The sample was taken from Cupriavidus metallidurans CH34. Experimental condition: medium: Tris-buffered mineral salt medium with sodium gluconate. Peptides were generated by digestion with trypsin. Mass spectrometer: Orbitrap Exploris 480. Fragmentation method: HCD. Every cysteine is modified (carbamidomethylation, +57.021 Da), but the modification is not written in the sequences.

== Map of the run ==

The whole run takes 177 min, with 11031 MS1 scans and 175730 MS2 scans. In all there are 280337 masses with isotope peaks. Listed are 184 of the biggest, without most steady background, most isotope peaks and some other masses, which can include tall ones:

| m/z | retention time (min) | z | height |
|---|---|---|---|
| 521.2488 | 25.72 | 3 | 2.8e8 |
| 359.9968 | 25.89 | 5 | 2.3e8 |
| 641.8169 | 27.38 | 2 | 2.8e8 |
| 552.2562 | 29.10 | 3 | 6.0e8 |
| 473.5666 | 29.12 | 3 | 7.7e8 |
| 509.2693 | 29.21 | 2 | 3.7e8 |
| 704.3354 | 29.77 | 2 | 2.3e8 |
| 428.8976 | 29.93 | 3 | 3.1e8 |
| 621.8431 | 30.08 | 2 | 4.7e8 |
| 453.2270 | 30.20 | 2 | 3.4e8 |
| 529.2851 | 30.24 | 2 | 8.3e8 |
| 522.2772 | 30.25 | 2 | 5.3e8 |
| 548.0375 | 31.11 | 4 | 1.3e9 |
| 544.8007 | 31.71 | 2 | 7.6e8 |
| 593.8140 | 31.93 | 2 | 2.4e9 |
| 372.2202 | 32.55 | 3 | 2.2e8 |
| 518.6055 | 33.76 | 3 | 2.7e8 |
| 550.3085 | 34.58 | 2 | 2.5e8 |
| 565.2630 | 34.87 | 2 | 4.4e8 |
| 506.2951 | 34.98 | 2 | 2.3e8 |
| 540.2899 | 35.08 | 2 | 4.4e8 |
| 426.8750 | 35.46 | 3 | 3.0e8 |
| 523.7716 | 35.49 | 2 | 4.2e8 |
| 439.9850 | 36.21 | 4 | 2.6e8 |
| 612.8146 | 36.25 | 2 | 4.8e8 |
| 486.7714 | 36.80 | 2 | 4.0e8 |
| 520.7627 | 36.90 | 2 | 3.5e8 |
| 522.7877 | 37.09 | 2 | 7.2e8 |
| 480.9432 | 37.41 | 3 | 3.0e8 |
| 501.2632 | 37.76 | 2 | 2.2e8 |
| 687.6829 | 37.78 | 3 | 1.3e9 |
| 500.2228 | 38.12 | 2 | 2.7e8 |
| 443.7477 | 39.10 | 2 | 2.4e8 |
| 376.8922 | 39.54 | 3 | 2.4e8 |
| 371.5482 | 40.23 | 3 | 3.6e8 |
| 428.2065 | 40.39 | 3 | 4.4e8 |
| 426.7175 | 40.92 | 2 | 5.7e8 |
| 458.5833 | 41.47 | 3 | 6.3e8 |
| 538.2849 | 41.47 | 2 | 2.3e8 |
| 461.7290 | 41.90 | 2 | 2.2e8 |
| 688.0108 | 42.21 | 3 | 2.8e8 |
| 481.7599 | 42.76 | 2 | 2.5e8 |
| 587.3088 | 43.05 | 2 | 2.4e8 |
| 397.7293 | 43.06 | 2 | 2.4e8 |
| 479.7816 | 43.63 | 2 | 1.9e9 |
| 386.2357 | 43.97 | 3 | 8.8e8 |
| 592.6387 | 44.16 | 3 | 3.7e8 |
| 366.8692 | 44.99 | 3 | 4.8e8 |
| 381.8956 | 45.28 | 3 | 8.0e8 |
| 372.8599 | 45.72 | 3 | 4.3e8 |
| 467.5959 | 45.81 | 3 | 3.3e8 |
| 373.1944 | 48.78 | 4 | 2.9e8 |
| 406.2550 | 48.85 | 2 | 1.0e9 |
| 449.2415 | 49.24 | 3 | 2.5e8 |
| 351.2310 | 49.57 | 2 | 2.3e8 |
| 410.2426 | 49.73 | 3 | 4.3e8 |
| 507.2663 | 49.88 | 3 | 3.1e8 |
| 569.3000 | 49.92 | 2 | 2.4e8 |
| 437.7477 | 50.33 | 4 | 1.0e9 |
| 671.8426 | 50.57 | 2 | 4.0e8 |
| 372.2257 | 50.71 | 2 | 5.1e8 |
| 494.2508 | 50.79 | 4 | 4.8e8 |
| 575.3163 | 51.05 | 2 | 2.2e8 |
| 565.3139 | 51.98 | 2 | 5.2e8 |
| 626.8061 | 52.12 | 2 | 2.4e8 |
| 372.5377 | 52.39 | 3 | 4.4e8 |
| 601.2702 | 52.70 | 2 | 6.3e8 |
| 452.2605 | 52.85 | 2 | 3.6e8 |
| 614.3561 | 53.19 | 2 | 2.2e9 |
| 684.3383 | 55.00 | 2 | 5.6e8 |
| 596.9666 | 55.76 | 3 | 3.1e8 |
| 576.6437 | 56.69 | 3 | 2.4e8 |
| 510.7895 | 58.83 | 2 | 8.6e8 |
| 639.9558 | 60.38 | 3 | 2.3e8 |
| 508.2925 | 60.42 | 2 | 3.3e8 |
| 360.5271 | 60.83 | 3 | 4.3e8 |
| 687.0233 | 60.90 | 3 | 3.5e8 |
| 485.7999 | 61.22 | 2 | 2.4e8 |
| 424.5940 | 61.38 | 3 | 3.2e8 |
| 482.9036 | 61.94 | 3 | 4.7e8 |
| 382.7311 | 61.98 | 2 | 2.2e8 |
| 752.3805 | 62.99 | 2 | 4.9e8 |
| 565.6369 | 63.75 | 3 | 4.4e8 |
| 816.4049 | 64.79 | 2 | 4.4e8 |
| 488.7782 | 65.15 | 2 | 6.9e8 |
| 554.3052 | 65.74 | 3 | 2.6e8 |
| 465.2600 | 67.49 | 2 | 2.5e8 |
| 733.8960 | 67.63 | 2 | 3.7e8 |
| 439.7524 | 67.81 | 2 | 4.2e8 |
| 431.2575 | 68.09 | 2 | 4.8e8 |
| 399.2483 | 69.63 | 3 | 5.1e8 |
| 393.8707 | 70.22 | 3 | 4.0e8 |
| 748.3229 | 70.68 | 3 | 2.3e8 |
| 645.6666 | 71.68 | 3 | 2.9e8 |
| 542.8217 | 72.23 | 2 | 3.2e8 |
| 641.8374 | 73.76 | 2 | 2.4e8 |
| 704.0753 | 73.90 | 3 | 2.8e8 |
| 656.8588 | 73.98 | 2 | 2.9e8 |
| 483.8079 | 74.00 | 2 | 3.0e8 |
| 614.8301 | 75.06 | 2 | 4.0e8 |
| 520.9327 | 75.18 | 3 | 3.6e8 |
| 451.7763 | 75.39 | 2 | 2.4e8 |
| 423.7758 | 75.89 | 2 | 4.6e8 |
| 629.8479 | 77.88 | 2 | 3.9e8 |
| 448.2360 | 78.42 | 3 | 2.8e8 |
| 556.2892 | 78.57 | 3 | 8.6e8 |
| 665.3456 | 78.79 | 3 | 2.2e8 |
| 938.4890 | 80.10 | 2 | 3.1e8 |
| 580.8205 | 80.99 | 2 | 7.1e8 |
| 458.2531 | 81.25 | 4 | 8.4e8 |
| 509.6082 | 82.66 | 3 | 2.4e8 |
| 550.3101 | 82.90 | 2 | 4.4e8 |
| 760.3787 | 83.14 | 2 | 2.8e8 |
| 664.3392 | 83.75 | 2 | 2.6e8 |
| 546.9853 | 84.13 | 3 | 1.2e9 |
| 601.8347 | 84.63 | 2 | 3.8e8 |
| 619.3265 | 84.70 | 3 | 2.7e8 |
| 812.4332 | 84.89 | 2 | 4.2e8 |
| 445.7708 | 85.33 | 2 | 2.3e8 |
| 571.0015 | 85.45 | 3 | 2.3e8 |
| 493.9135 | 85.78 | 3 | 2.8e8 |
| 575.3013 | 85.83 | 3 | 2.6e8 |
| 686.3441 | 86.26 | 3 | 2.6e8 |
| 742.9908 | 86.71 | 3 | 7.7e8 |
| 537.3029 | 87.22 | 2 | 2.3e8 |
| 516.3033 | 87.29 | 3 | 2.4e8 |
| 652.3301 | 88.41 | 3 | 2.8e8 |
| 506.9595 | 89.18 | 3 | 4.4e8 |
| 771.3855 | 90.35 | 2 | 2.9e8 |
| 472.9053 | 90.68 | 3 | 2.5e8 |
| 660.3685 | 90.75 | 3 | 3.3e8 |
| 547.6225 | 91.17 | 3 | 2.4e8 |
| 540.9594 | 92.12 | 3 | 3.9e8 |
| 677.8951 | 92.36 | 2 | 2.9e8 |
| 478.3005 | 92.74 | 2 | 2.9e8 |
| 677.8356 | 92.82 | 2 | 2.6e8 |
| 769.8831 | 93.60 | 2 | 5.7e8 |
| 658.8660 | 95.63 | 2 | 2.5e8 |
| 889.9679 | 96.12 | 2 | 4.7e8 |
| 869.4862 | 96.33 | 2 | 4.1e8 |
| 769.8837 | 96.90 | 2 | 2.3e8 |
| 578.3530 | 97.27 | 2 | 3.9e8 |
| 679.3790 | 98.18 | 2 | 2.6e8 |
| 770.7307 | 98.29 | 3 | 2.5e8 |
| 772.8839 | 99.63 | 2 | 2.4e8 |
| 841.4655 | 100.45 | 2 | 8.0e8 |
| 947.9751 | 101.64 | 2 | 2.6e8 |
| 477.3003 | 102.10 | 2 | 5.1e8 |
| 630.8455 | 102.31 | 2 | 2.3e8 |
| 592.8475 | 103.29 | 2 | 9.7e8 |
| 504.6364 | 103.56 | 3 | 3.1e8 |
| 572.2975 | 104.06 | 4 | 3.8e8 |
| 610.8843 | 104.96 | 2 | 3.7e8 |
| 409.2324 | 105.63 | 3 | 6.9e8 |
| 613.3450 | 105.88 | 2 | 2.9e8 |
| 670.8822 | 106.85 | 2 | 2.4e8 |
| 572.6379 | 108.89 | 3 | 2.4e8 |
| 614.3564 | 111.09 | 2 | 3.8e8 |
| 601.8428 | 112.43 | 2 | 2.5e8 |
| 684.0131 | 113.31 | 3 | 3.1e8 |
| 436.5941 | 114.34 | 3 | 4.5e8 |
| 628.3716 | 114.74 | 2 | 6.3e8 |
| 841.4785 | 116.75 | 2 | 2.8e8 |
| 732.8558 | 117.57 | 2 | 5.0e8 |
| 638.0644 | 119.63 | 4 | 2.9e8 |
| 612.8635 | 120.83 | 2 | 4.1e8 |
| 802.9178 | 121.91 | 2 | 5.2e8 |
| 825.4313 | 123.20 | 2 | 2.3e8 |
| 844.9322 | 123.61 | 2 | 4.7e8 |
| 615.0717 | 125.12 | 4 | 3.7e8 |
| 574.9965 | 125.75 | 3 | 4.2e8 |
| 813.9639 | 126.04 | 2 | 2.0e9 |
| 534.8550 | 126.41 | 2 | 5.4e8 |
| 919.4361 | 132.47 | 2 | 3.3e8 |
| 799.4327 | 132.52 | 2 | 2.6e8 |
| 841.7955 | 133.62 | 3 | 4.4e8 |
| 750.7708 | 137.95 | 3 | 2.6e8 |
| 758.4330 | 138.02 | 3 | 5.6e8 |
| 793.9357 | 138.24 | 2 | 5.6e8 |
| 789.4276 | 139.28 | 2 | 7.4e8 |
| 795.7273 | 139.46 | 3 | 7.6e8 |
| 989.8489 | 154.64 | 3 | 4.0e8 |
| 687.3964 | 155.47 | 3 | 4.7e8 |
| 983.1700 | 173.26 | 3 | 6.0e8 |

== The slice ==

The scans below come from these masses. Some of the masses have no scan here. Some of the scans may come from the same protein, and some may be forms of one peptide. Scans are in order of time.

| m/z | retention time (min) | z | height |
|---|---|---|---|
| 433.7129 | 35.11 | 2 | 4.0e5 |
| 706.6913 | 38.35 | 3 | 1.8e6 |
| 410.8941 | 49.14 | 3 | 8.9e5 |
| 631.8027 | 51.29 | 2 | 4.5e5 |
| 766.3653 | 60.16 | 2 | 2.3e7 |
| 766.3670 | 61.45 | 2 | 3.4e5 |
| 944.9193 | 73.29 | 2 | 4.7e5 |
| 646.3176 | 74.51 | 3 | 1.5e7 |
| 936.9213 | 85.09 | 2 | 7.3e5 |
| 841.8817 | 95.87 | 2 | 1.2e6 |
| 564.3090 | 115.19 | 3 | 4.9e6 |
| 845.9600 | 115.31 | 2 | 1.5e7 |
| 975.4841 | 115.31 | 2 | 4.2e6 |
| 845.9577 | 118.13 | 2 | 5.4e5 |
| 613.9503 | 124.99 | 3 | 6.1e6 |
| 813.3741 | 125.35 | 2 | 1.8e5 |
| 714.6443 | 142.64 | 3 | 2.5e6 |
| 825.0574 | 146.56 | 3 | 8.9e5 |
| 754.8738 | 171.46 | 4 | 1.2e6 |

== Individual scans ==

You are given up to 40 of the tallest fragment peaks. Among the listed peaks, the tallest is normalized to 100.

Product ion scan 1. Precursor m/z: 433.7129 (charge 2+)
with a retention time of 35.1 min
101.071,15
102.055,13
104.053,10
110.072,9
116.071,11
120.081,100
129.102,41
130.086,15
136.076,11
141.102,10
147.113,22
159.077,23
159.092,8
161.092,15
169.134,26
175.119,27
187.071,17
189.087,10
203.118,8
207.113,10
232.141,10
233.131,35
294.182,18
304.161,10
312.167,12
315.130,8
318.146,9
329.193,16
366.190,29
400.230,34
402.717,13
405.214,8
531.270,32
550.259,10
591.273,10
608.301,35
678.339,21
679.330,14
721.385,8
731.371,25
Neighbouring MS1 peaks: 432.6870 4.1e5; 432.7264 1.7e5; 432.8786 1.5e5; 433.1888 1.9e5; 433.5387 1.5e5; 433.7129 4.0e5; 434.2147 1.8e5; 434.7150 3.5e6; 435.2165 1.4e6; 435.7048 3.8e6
Annotated peaks:
- 104.053: imm. M
- 120.081: imm. F
- 161.092: a2
- 175.119: y1
- 189.087: b2
- 232.141: y2
- 312.167: y3-NH3
- 318.146: b3-H2O
- 329.193: y3
- 400.230: y4
- 531.270: y5
- 678.339: y6
Candidates, best first:
  TSFMAPGR: near certain, 99%

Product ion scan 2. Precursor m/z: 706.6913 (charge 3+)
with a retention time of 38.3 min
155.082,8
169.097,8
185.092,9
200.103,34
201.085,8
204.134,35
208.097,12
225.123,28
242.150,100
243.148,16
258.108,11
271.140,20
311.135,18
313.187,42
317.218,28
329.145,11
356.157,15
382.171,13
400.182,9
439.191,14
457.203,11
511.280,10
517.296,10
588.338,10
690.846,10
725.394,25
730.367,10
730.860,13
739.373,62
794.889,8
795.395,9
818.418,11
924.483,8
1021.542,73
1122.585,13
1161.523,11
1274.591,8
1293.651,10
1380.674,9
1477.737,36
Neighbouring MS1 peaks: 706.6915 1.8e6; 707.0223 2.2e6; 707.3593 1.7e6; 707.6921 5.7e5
Annotated peaks: no ion series assigned
Candidates, best first: no reliable match

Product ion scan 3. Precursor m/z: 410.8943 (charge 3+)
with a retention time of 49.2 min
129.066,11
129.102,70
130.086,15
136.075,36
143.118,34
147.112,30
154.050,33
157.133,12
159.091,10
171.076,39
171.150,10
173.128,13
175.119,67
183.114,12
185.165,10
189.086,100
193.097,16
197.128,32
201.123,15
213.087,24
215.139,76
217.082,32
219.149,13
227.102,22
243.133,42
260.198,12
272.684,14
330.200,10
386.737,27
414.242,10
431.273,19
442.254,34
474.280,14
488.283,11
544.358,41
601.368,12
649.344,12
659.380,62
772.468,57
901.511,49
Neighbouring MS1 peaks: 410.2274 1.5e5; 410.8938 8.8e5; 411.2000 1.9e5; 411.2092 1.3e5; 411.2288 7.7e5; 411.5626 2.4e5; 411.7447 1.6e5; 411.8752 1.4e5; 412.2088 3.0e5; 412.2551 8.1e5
Annotated peaks:
- 175.119: y1
- 189.086: a2
- 215.139: internal-EI-CO
- 217.082: b2
- 243.133: internal-EI
- 272.684: y4++
- 330.200: y5++
- 386.737: y6++
- 414.242: y3-NH3
- 431.273: y3
- 442.254: y7-H2O++
- 544.358: y4
- 659.380: y5
- 772.468: y6
- 901.511: y7
Candidates, best first:
  SEIELDLQKR: near certain, 99%

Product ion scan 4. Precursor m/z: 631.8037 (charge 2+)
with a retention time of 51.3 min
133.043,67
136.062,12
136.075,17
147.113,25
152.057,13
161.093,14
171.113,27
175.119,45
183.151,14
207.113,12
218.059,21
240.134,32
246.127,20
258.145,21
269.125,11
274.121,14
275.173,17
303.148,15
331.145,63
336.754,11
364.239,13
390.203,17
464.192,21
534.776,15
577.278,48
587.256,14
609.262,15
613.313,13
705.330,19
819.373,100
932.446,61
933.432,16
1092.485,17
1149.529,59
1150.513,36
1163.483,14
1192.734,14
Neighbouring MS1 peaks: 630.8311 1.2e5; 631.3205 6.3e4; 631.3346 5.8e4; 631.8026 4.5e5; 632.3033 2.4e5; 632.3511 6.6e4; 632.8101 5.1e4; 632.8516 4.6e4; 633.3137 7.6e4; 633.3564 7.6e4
Annotated peaks:
- 133.043: imm. C(cam)
- 171.113: b2
- 175.119: y1
- 218.059: internal-GC
- 246.127: internal-CL-CO
- 274.121: internal-CL
- 303.148: a3
- 331.145: b3
- 464.192: y3
- 577.278: y4
- 705.330: y5
- 819.373: y6
- 932.446: y7
- 1092.485: y8
- 1149.529: y9
Candidates, best first:
  IGCLNQLCER: near certain, 99%

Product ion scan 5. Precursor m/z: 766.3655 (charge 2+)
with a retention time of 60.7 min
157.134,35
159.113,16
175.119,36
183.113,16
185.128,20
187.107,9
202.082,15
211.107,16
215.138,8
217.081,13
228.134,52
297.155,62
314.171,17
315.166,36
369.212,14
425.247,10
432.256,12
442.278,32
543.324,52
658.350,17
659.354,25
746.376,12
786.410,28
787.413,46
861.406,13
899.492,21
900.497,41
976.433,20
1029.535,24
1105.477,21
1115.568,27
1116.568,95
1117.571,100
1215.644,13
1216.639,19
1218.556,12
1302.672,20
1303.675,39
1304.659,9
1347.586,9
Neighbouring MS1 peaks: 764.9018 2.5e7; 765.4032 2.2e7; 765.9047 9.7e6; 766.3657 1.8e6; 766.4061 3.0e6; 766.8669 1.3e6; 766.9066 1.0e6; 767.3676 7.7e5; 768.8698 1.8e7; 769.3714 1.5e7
Annotated peaks:
- 157.134: a2
- 175.119: y1
- 185.128: b2
- 314.171: b3
- 432.256: y4
- 746.376: y7
- 861.406: y8
- 976.433: y9
- 1105.477: y10
- 1218.556: y11
Candidates, best first:
  AIELEDDAQDAVSR: near certain, 99%

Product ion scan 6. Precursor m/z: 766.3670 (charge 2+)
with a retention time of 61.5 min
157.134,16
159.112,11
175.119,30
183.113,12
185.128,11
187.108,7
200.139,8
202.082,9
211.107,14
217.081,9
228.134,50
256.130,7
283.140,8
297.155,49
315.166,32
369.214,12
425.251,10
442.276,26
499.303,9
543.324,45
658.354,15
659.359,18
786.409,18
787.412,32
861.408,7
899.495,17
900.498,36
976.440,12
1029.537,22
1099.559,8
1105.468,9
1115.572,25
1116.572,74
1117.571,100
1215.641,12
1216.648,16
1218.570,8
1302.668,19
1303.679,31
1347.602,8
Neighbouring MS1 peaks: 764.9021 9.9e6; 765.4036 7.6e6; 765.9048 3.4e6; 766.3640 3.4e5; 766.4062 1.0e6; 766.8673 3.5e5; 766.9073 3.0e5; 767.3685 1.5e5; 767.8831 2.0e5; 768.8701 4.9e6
The same precursor as scan 5. Shared peaks include scan 5's b2, y1, y8, y9, y10 and y11.
Annotated peaks:
- 157.134: a2
- 175.119: y1
- 185.128: b2
- 861.408: y8
- 976.440: y9
- 1105.468: y10
- 1218.570: y11
- 1347.602: y12
Candidates, best first:
  AIELEDDAQDAVSR: very likely, 90%

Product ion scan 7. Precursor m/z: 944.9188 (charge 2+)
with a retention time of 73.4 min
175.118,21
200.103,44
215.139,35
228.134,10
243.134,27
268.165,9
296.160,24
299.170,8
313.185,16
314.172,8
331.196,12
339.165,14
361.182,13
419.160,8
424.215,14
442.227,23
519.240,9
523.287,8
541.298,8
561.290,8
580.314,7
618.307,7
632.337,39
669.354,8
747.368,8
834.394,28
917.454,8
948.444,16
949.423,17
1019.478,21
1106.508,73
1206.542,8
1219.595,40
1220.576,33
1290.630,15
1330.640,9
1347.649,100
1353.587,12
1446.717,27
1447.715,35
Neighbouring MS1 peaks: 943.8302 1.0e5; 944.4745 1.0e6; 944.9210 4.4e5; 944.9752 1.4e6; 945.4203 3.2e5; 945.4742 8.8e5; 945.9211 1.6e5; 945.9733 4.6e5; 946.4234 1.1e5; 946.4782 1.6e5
Annotated peaks:
- 419.160: b4-H2O
- 519.240: y5
- 618.307: y6
- 917.454: y9
- 1206.542: y11
- 1353.587: y12
Candidates, best first:
  TSTM(ox)VFCEGEIVDAEGK: very likely, 90%

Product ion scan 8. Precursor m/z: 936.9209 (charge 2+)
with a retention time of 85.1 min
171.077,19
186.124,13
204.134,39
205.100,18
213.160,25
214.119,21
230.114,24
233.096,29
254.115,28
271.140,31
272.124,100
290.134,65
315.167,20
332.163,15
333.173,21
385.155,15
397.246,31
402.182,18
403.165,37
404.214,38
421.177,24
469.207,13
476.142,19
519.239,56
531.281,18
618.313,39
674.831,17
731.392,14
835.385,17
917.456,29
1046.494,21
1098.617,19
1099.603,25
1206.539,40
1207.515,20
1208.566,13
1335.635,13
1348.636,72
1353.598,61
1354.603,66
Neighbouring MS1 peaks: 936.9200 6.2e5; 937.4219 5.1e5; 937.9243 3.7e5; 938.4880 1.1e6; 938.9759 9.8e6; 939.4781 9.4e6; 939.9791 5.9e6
Compared with scan 7, this peptide measures about 16.00 Da lighter. Shared peaks include that scan's y5, y6, y9, y11 and y12.
Annotated peaks:
- 171.077: b2-H2O
- 186.124: y2-H2O
- 204.134: y2
- 205.100: internal-TM-CO
- 213.160: internal-IV
- 233.096: internal-TM
- 272.124: b3-H2O
- 290.134: b3
- 315.167: y3-H2O
- 332.163: internal-TMV
- 333.173: y3
- 403.165: b4-H2O
- 404.214: y4
- 421.177: b4
- 476.142: internal-CEGE
- 519.239: y5
- 618.313: y6
- 731.392: y7
- 917.456: y9
- 1046.494: y10
- 1206.539: y11
- 1353.598: y12
- 1354.603: b12
Candidates, best first:
  TSTMVFCEGEIVDAEGK: near certain, 99%

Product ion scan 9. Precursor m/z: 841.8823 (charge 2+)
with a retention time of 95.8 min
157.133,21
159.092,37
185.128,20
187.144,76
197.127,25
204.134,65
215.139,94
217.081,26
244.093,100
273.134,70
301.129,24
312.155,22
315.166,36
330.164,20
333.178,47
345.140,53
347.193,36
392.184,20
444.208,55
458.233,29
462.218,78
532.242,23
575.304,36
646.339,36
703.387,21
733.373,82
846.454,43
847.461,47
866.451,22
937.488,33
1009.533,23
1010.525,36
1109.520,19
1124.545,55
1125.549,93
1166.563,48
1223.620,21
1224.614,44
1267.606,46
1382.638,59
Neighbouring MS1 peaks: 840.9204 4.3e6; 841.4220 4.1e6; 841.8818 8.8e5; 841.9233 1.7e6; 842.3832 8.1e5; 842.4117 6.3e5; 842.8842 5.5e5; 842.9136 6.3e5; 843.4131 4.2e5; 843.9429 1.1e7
Annotated peaks:
- 159.092: imm. W
- 244.093: internal-GDA
- 273.134: a2
- 301.129: b2
- 703.387: y6
- 866.451: y7
- 937.488: y8
- 1166.563: y11
- 1267.606: y12
- 1382.638: y13
Candidates, best first:
  NWDTGGDAYAGWITR: near certain, 99%

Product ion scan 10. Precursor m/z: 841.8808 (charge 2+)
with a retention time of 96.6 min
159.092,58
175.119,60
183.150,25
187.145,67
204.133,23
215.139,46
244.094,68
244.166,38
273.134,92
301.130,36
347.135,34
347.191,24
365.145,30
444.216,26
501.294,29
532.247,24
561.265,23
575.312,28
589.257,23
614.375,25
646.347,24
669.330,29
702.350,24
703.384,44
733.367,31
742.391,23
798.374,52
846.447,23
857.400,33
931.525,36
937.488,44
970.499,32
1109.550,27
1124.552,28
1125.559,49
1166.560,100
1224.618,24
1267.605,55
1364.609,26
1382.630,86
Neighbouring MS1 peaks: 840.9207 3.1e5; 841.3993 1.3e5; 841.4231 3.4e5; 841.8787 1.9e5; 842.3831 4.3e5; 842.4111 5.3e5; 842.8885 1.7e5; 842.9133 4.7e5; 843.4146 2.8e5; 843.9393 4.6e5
Same precursor as scan 9. The peaks in common include that scan's b2, y6, y8, y11, y12 and y13.
Annotated peaks:
- 159.092: imm. W
- 175.119: y1
- 187.145: internal-IT-CO
- 215.139: internal-IT
- 244.094: internal-GDA
- 273.134: a2
- 301.130: b2
- 703.384: y6
- 937.488: y8
- 1166.560: y11
- 1267.605: y12
- 1382.630: y13
Candidates, best first:
  NWDTGGDAYAGWITR: near certain, 99%

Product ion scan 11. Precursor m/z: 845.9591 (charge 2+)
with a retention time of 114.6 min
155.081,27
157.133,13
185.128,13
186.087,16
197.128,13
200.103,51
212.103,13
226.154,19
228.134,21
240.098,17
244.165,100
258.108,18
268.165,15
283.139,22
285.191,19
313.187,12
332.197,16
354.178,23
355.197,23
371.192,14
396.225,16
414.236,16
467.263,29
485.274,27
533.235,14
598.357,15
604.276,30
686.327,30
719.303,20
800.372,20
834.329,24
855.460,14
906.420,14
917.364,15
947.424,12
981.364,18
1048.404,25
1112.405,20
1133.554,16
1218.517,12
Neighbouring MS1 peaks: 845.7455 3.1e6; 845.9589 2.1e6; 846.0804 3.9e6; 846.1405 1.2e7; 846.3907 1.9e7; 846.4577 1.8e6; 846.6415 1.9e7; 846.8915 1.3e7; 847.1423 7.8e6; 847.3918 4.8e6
Annotated peaks:
- 332.197: b3
- 906.420: y8
- 1133.554: y10
Candidates, best first:
  LFALINLGDTQQTTR: toss-up, 60%
  anything else: toss-up, 40%

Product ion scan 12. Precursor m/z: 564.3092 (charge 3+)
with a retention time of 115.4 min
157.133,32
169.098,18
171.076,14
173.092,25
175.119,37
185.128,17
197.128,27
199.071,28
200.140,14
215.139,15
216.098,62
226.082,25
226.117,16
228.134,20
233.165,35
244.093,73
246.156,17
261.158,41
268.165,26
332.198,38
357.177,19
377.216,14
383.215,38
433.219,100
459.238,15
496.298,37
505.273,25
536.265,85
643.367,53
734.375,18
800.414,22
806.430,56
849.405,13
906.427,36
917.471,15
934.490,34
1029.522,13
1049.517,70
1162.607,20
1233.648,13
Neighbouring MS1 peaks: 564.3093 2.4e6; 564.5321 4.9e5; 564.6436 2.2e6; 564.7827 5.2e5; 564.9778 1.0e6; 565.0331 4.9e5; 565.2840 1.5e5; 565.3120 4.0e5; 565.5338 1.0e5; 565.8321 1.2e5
Annotated peaks:
- 175.119: y1
- 233.165: a2
- 261.158: b2
- 332.198: b3
- 377.216: y3
- 505.273: y4
- 734.375: y6
- 849.405: y7
- 906.427: y8
Candidates, best first:
  LFALINLGDTQQTTR: near certain, 99%

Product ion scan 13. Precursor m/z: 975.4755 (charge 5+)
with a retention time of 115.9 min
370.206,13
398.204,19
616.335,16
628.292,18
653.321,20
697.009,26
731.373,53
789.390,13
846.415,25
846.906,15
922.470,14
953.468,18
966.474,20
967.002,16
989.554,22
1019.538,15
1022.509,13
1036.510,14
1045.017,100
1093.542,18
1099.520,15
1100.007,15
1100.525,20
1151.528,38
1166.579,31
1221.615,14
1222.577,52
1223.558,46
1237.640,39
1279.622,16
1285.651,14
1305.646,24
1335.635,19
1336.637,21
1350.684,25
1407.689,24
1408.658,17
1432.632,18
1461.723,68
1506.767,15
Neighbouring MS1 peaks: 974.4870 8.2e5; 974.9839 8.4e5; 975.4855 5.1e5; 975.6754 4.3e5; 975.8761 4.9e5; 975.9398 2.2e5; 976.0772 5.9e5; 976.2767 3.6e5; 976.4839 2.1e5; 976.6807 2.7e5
Annotated peaks: no ion series assigned
Candidates, best first: no confident match

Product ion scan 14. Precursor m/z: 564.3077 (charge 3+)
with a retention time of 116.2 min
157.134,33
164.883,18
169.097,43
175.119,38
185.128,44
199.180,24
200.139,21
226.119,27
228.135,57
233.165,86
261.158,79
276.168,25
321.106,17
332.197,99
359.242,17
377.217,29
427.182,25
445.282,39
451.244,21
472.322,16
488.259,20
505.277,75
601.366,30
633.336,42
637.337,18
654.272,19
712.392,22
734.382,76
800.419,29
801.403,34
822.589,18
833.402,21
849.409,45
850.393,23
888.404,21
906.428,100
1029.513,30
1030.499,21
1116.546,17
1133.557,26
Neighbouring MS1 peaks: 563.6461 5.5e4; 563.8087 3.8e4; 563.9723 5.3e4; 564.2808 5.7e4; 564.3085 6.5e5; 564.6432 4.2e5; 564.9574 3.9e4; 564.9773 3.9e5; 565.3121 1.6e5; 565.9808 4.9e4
Same precursor as scan 12. Recurring here: scan 12's b2, b3, y1, y3, y4, y6, y7 and y8.
Annotated peaks:
- 157.134: internal-AL-CO
- 175.119: y1
- 185.128: internal-AL
- 200.139: internal-IN-CO
- 228.135: internal-IN
- 233.165: a2
- 261.158: b2
- 276.168: y2
- 332.197: b3
- 377.217: y3
- 445.282: b4
- 505.277: y4
- 633.336: y5
- 734.382: y6
- 849.409: y7
- 906.428: y8
- 1133.557: y10
Candidates, best first:
  LFALINLGDTQQTTR: near certain, 99%

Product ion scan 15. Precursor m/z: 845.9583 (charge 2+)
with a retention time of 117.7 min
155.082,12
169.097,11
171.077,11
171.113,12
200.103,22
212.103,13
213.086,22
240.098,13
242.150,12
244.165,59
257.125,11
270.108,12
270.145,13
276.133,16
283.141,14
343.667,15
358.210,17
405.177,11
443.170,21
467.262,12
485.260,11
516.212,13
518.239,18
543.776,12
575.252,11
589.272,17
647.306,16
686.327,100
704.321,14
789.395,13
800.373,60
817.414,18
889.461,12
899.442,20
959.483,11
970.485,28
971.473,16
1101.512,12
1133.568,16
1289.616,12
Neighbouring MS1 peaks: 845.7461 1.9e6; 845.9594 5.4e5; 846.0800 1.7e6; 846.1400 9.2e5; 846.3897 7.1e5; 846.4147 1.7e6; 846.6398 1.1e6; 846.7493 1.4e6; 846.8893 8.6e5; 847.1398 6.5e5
Annotated peaks:
- 1133.568: y10
Candidates, best first:
  LFALINLGDTQQTTR: toss-up, 60%
  VGAMPAHKPARGERGR picked at isotope +1: long shot, 5%
  anything else: long shot, 35%
Another precursor seems to contribute: AAPDGYTIGISTVSTMAVNPACNPK, charge 3, m/z 845.75; its peaks: y2 244.165, y3 358.210, y4 518.239, y5 589.272, y6 686.327, y7 800.373, y8 899.442, b10 959.483, y10 1101.512

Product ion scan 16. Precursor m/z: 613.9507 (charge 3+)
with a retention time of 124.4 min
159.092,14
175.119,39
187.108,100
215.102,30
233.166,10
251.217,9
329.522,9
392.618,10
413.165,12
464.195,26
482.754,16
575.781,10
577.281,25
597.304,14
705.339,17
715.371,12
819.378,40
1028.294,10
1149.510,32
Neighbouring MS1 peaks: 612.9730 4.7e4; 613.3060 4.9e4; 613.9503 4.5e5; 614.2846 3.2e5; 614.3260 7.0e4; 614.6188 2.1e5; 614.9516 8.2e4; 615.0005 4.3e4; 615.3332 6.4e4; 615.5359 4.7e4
Relative to scan 4, the neutral mass is about 577.24 Da heavier. Shared peaks include that scan's y1, y3, y4, y5, y6 and y9.
Annotated peaks:
- 175.119: y1
- 187.108: a2
- 215.102: b2
- 413.165: b4-H2O
- 464.195: y3
- 577.281: y4
- 705.339: y5
- 819.378: y6
- 1149.510: y9
Candidates, best first:
  DVESFIGCLNQLCER: near certain, 99%

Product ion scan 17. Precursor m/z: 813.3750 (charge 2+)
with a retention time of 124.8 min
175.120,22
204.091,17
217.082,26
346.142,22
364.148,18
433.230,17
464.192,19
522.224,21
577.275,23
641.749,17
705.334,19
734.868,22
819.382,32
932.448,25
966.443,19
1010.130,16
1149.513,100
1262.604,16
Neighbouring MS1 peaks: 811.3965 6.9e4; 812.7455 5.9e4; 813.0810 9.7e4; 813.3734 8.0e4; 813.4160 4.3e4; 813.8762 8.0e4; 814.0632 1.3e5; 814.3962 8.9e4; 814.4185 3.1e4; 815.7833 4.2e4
Against scan 16, this peptide measures about 214.09 Da lighter. Shared peaks include scan 16's y1, y3, y4, y5, y6 and y9.
Annotated peaks:
- 175.120: y1
- 217.082: b2
- 346.142: b3-H2O
- 364.148: b3
- 464.192: y3
- 577.275: y4
- 705.334: y5
- 819.382: y6
- 932.448: y7
- 1149.513: y9
- 1262.604: y10
Candidates, best first:
  ESFIGCLNQLCER: near certain, 99%

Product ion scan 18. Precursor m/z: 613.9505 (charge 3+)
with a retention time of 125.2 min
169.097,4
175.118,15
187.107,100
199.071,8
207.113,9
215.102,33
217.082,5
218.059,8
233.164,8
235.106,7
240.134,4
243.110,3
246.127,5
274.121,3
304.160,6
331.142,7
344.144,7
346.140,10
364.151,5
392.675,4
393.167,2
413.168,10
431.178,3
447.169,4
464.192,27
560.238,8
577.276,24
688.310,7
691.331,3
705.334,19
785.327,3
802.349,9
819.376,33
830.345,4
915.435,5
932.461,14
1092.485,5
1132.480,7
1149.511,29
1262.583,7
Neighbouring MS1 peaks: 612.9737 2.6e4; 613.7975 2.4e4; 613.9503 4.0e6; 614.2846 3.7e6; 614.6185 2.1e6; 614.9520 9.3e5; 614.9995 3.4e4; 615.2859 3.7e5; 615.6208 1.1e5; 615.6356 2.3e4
Same precursor as scan 16. Recurring here: that scan's b2, y1, y3, y4, y5, y6 and y9.
Annotated peaks:
- 175.118: y1
- 187.107: a2
- 199.071: internal-ES-H2O
- 207.113: internal-SF-CO
- 215.102: b2
- 217.082: internal-ES
- 218.059: internal-GC
- 235.106: internal-SF
- 243.110: internal-NQ
- 246.127: internal-CL-CO
- 274.121: internal-CL
- 304.160: y2
- 331.142: internal-IGC
- 344.144: b3
- 346.140: internal-ESF-H2O
- 364.151: internal-ESF
- 413.168: b4-H2O
- 431.178: b4
- 447.169: y3-NH3
- 464.192: y3
- 560.238: b5-H2O
- 577.276: y4
- 688.310: y5-NH3
- 691.331: b6
- 705.334: y5
- 802.349: y6-NH3
- 819.376: y6
- 915.435: y7-NH3
- 932.461: y7
- 1092.485: y8
- 1132.480: y9-NH3
- 1149.511: y9
- 1262.583: y10
Candidates, best first:
  DVESFIGCLNQLCER: near certain, 99%

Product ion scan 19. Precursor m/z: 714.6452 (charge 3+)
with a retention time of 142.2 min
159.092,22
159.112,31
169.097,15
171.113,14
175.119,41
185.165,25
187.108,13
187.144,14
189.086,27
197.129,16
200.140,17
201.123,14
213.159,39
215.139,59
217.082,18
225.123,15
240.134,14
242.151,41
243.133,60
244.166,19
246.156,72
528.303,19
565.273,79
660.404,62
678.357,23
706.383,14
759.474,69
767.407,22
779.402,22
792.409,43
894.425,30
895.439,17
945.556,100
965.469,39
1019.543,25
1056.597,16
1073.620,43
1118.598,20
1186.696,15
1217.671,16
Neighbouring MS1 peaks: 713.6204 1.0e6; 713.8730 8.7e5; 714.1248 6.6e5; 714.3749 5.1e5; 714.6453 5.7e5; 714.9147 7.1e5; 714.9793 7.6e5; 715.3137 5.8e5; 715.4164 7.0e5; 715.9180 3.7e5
Annotated peaks:
- 175.119: y1
- 189.086: a2
- 217.082: b2
- 246.156: y2
- 565.273: y5
- 678.357: y6
- 779.402: y7
- 894.425: y8
- 965.469: y9
Candidates, best first:
  SEDDDEMLEIADTLGFDAR: very likely, 90%

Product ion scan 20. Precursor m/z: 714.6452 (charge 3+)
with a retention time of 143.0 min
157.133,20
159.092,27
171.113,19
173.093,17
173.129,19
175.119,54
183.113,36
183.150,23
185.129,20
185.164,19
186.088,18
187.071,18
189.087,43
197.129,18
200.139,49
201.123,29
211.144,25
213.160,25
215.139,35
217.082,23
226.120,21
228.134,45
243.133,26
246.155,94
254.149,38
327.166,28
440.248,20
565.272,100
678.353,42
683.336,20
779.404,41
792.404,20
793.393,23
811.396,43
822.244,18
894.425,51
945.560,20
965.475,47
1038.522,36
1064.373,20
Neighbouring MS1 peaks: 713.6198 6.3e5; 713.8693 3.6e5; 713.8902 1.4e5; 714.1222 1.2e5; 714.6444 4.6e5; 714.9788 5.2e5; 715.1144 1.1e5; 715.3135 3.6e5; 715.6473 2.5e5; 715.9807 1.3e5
Same precursor as scan 19. Recurring here: that scan's b2, y1, y2, y5, y6, y7, y8 and y9.
Annotated peaks:
- 157.133: internal-IA-CO
- 171.113: internal-LG
- 175.119: y1
- 185.129: internal-IA
- 187.071: internal-AD
- 189.087: a2
- 197.129: internal-TL-H2O
- 215.139: internal-TL
- 217.082: b2
- 243.133: internal-LE
- 246.155: y2
- 565.272: y5
- 678.353: y6
- 779.404: y7
- 822.244: b7
- 894.425: y8
- 965.475: y9
- 1064.373: b9
Candidates, best first:
  SEDDDEMLEIADTLGFDAR: near certain, 99%

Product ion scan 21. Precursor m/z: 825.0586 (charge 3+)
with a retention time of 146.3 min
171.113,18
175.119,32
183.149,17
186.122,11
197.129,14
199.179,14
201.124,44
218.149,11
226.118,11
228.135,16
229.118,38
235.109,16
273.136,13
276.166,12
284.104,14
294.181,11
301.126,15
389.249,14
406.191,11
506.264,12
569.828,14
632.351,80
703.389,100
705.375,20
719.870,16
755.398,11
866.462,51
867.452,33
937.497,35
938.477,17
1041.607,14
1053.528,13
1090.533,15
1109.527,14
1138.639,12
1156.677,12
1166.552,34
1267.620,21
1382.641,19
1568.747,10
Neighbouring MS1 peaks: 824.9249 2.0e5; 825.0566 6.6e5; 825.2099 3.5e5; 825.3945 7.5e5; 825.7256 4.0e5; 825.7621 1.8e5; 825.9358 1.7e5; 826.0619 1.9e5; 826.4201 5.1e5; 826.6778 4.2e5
Against scan 9, this peptide measures about 790.40 Da heavier. The peaks in common include scan 9's y6, y7, y8, y11, y12 and y13.
Annotated peaks:
- 171.113: b2
- 175.119: y1
- 186.122: y3-H2O++
- 228.135: b3
- 235.109: internal-AY
- 276.166: y2
- 389.249: y3
- 632.351: y5
- 703.389: y6
- 866.462: y7
- 937.497: y8
- 1109.527: y10
- 1166.552: y11
- 1267.620: y12
- 1382.641: y13
Candidates, best first:
  VAGYTLWNWDTGGDAYAGWITR: near certain, 99%

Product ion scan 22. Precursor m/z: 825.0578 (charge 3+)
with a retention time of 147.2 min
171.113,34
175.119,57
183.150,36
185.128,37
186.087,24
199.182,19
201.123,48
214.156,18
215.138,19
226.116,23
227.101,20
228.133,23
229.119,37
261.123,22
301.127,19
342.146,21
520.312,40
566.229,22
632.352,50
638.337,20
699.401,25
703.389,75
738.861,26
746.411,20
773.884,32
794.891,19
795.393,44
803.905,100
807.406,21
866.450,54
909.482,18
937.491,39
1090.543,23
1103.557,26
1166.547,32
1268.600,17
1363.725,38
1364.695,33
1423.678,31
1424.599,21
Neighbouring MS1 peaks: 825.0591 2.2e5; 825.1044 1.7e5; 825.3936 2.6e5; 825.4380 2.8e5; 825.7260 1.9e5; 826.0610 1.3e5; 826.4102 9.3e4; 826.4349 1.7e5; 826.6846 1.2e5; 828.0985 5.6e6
Same precursor as scan 21. The peaks in common include scan 21's b2, b3, y1, y5, y6, y7, y8 and y11.
Annotated peaks:
- 171.113: b2
- 175.119: y1
- 228.133: b3
- 632.352: y5
- 703.389: y6
- 866.450: y7
- 937.491: y8
- 1166.547: y11
Candidates, best first:
  VAGYTLWNWDTGGDAYAGWITR: very likely, 90%

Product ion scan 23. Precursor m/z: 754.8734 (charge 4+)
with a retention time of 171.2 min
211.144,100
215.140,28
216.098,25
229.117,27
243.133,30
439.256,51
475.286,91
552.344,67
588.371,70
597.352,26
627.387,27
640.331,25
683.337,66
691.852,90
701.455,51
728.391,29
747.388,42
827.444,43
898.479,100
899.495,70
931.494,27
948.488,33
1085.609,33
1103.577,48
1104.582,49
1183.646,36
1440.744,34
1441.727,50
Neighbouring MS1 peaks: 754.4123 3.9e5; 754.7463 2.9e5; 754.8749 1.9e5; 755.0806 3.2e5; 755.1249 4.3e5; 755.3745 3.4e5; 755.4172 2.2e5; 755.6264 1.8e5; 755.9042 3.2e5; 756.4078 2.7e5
Annotated peaks:
- 439.256: b4-NH3
- 475.286: y4
- 552.344: b5-NH3
- 588.371: y5
- 701.455: y6
- 827.444: b7
- 898.479: b8
- 1103.577: y10
- 1104.582: y10 isotope
Candidates, best first:
  QLTLLEEALEDAEEDDVDSEALLSQIK: toss-up, 60%
  anything else: toss-up, 40%

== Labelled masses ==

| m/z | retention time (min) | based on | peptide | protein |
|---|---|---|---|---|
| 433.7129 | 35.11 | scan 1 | TSFMAPGR | Thioesterase domain-containing protein (Q1LM97) |
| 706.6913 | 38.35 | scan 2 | unknown | - |
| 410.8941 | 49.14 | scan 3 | SEIELDLQKR | Thioesterase domain-containing protein (Q1LM97) |
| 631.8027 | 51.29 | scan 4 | IGCLNQLCER | DUF6630 domain-containing protein (Q1LBP7) |
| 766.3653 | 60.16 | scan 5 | AIELEDDAQDAVSR | DUF6630 domain-containing protein (Q1LBP7) |
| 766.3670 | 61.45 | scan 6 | AIELEDDAQDAVSR | DUF6630 domain-containing protein (Q1LBP7) |
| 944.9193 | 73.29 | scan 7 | TSTM(ox)VFCEGEIVDAEGK | Thioesterase domain-containing protein (Q1LM97) |
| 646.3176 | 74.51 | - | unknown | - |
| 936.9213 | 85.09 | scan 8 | TSTMVFCEGEIVDAEGK | Thioesterase domain-containing protein (Q1LM97) |
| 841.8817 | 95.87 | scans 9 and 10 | NWDTGGDAYAGWITR | DUF6630 domain-containing protein (Q1LBP7) |
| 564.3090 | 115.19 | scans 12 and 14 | LFALINLGDTQQTTR | DUF6630 domain-containing protein (Q1LBP7) |
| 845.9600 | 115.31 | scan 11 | LFALINLGDTQQTTR (uncertain) | DUF6630 domain-containing protein (Q1LBP7), if the peptide is right |
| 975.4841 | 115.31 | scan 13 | unknown | - |
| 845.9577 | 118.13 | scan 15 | LFALINLGDTQQTTR (uncertain) | DUF6630 domain-containing protein (Q1LBP7), if the peptide is right |
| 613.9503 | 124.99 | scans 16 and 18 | DVESFIGCLNQLCER | DUF6630 domain-containing protein (Q1LBP7) |
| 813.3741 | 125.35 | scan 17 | ESFIGCLNQLCER | DUF6630 domain-containing protein (Q1LBP7) |
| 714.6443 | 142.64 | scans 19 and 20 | SEDDDEMLEIADTLGFDAR | DUF6630 domain-containing protein (Q1LBP7) |
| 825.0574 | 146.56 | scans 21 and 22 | VAGYTLWNWDTGGDAYAGWITR | DUF6630 domain-containing protein (Q1LBP7) |
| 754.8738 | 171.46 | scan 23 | QLTLLEEALEDAEEDDVDSEALLSQIK (uncertain) | DUF6630 domain-containing protein (Q1LBP7), if the peptide is right |

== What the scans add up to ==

- Scans 1, 3, 7 and 8: 3 peptides of Thioesterase domain-containing protein (Rmet_1850, Q1LM97). These scans cover residues 37-46, 88-95 and 108-124 of its 154 residues.
- Scans 4, 5, 6, 9, 10, 12, 14, 16, 17, 18, 19, 20, 21 and 22: 8 peptides of DUF6630 domain-containing protein (Rmet_5570, Q1LBP7). These scans cover residues 2-30, 72-86 and 122-162 of its 168 residues. Scans 11, 15 and 23 may belong here too.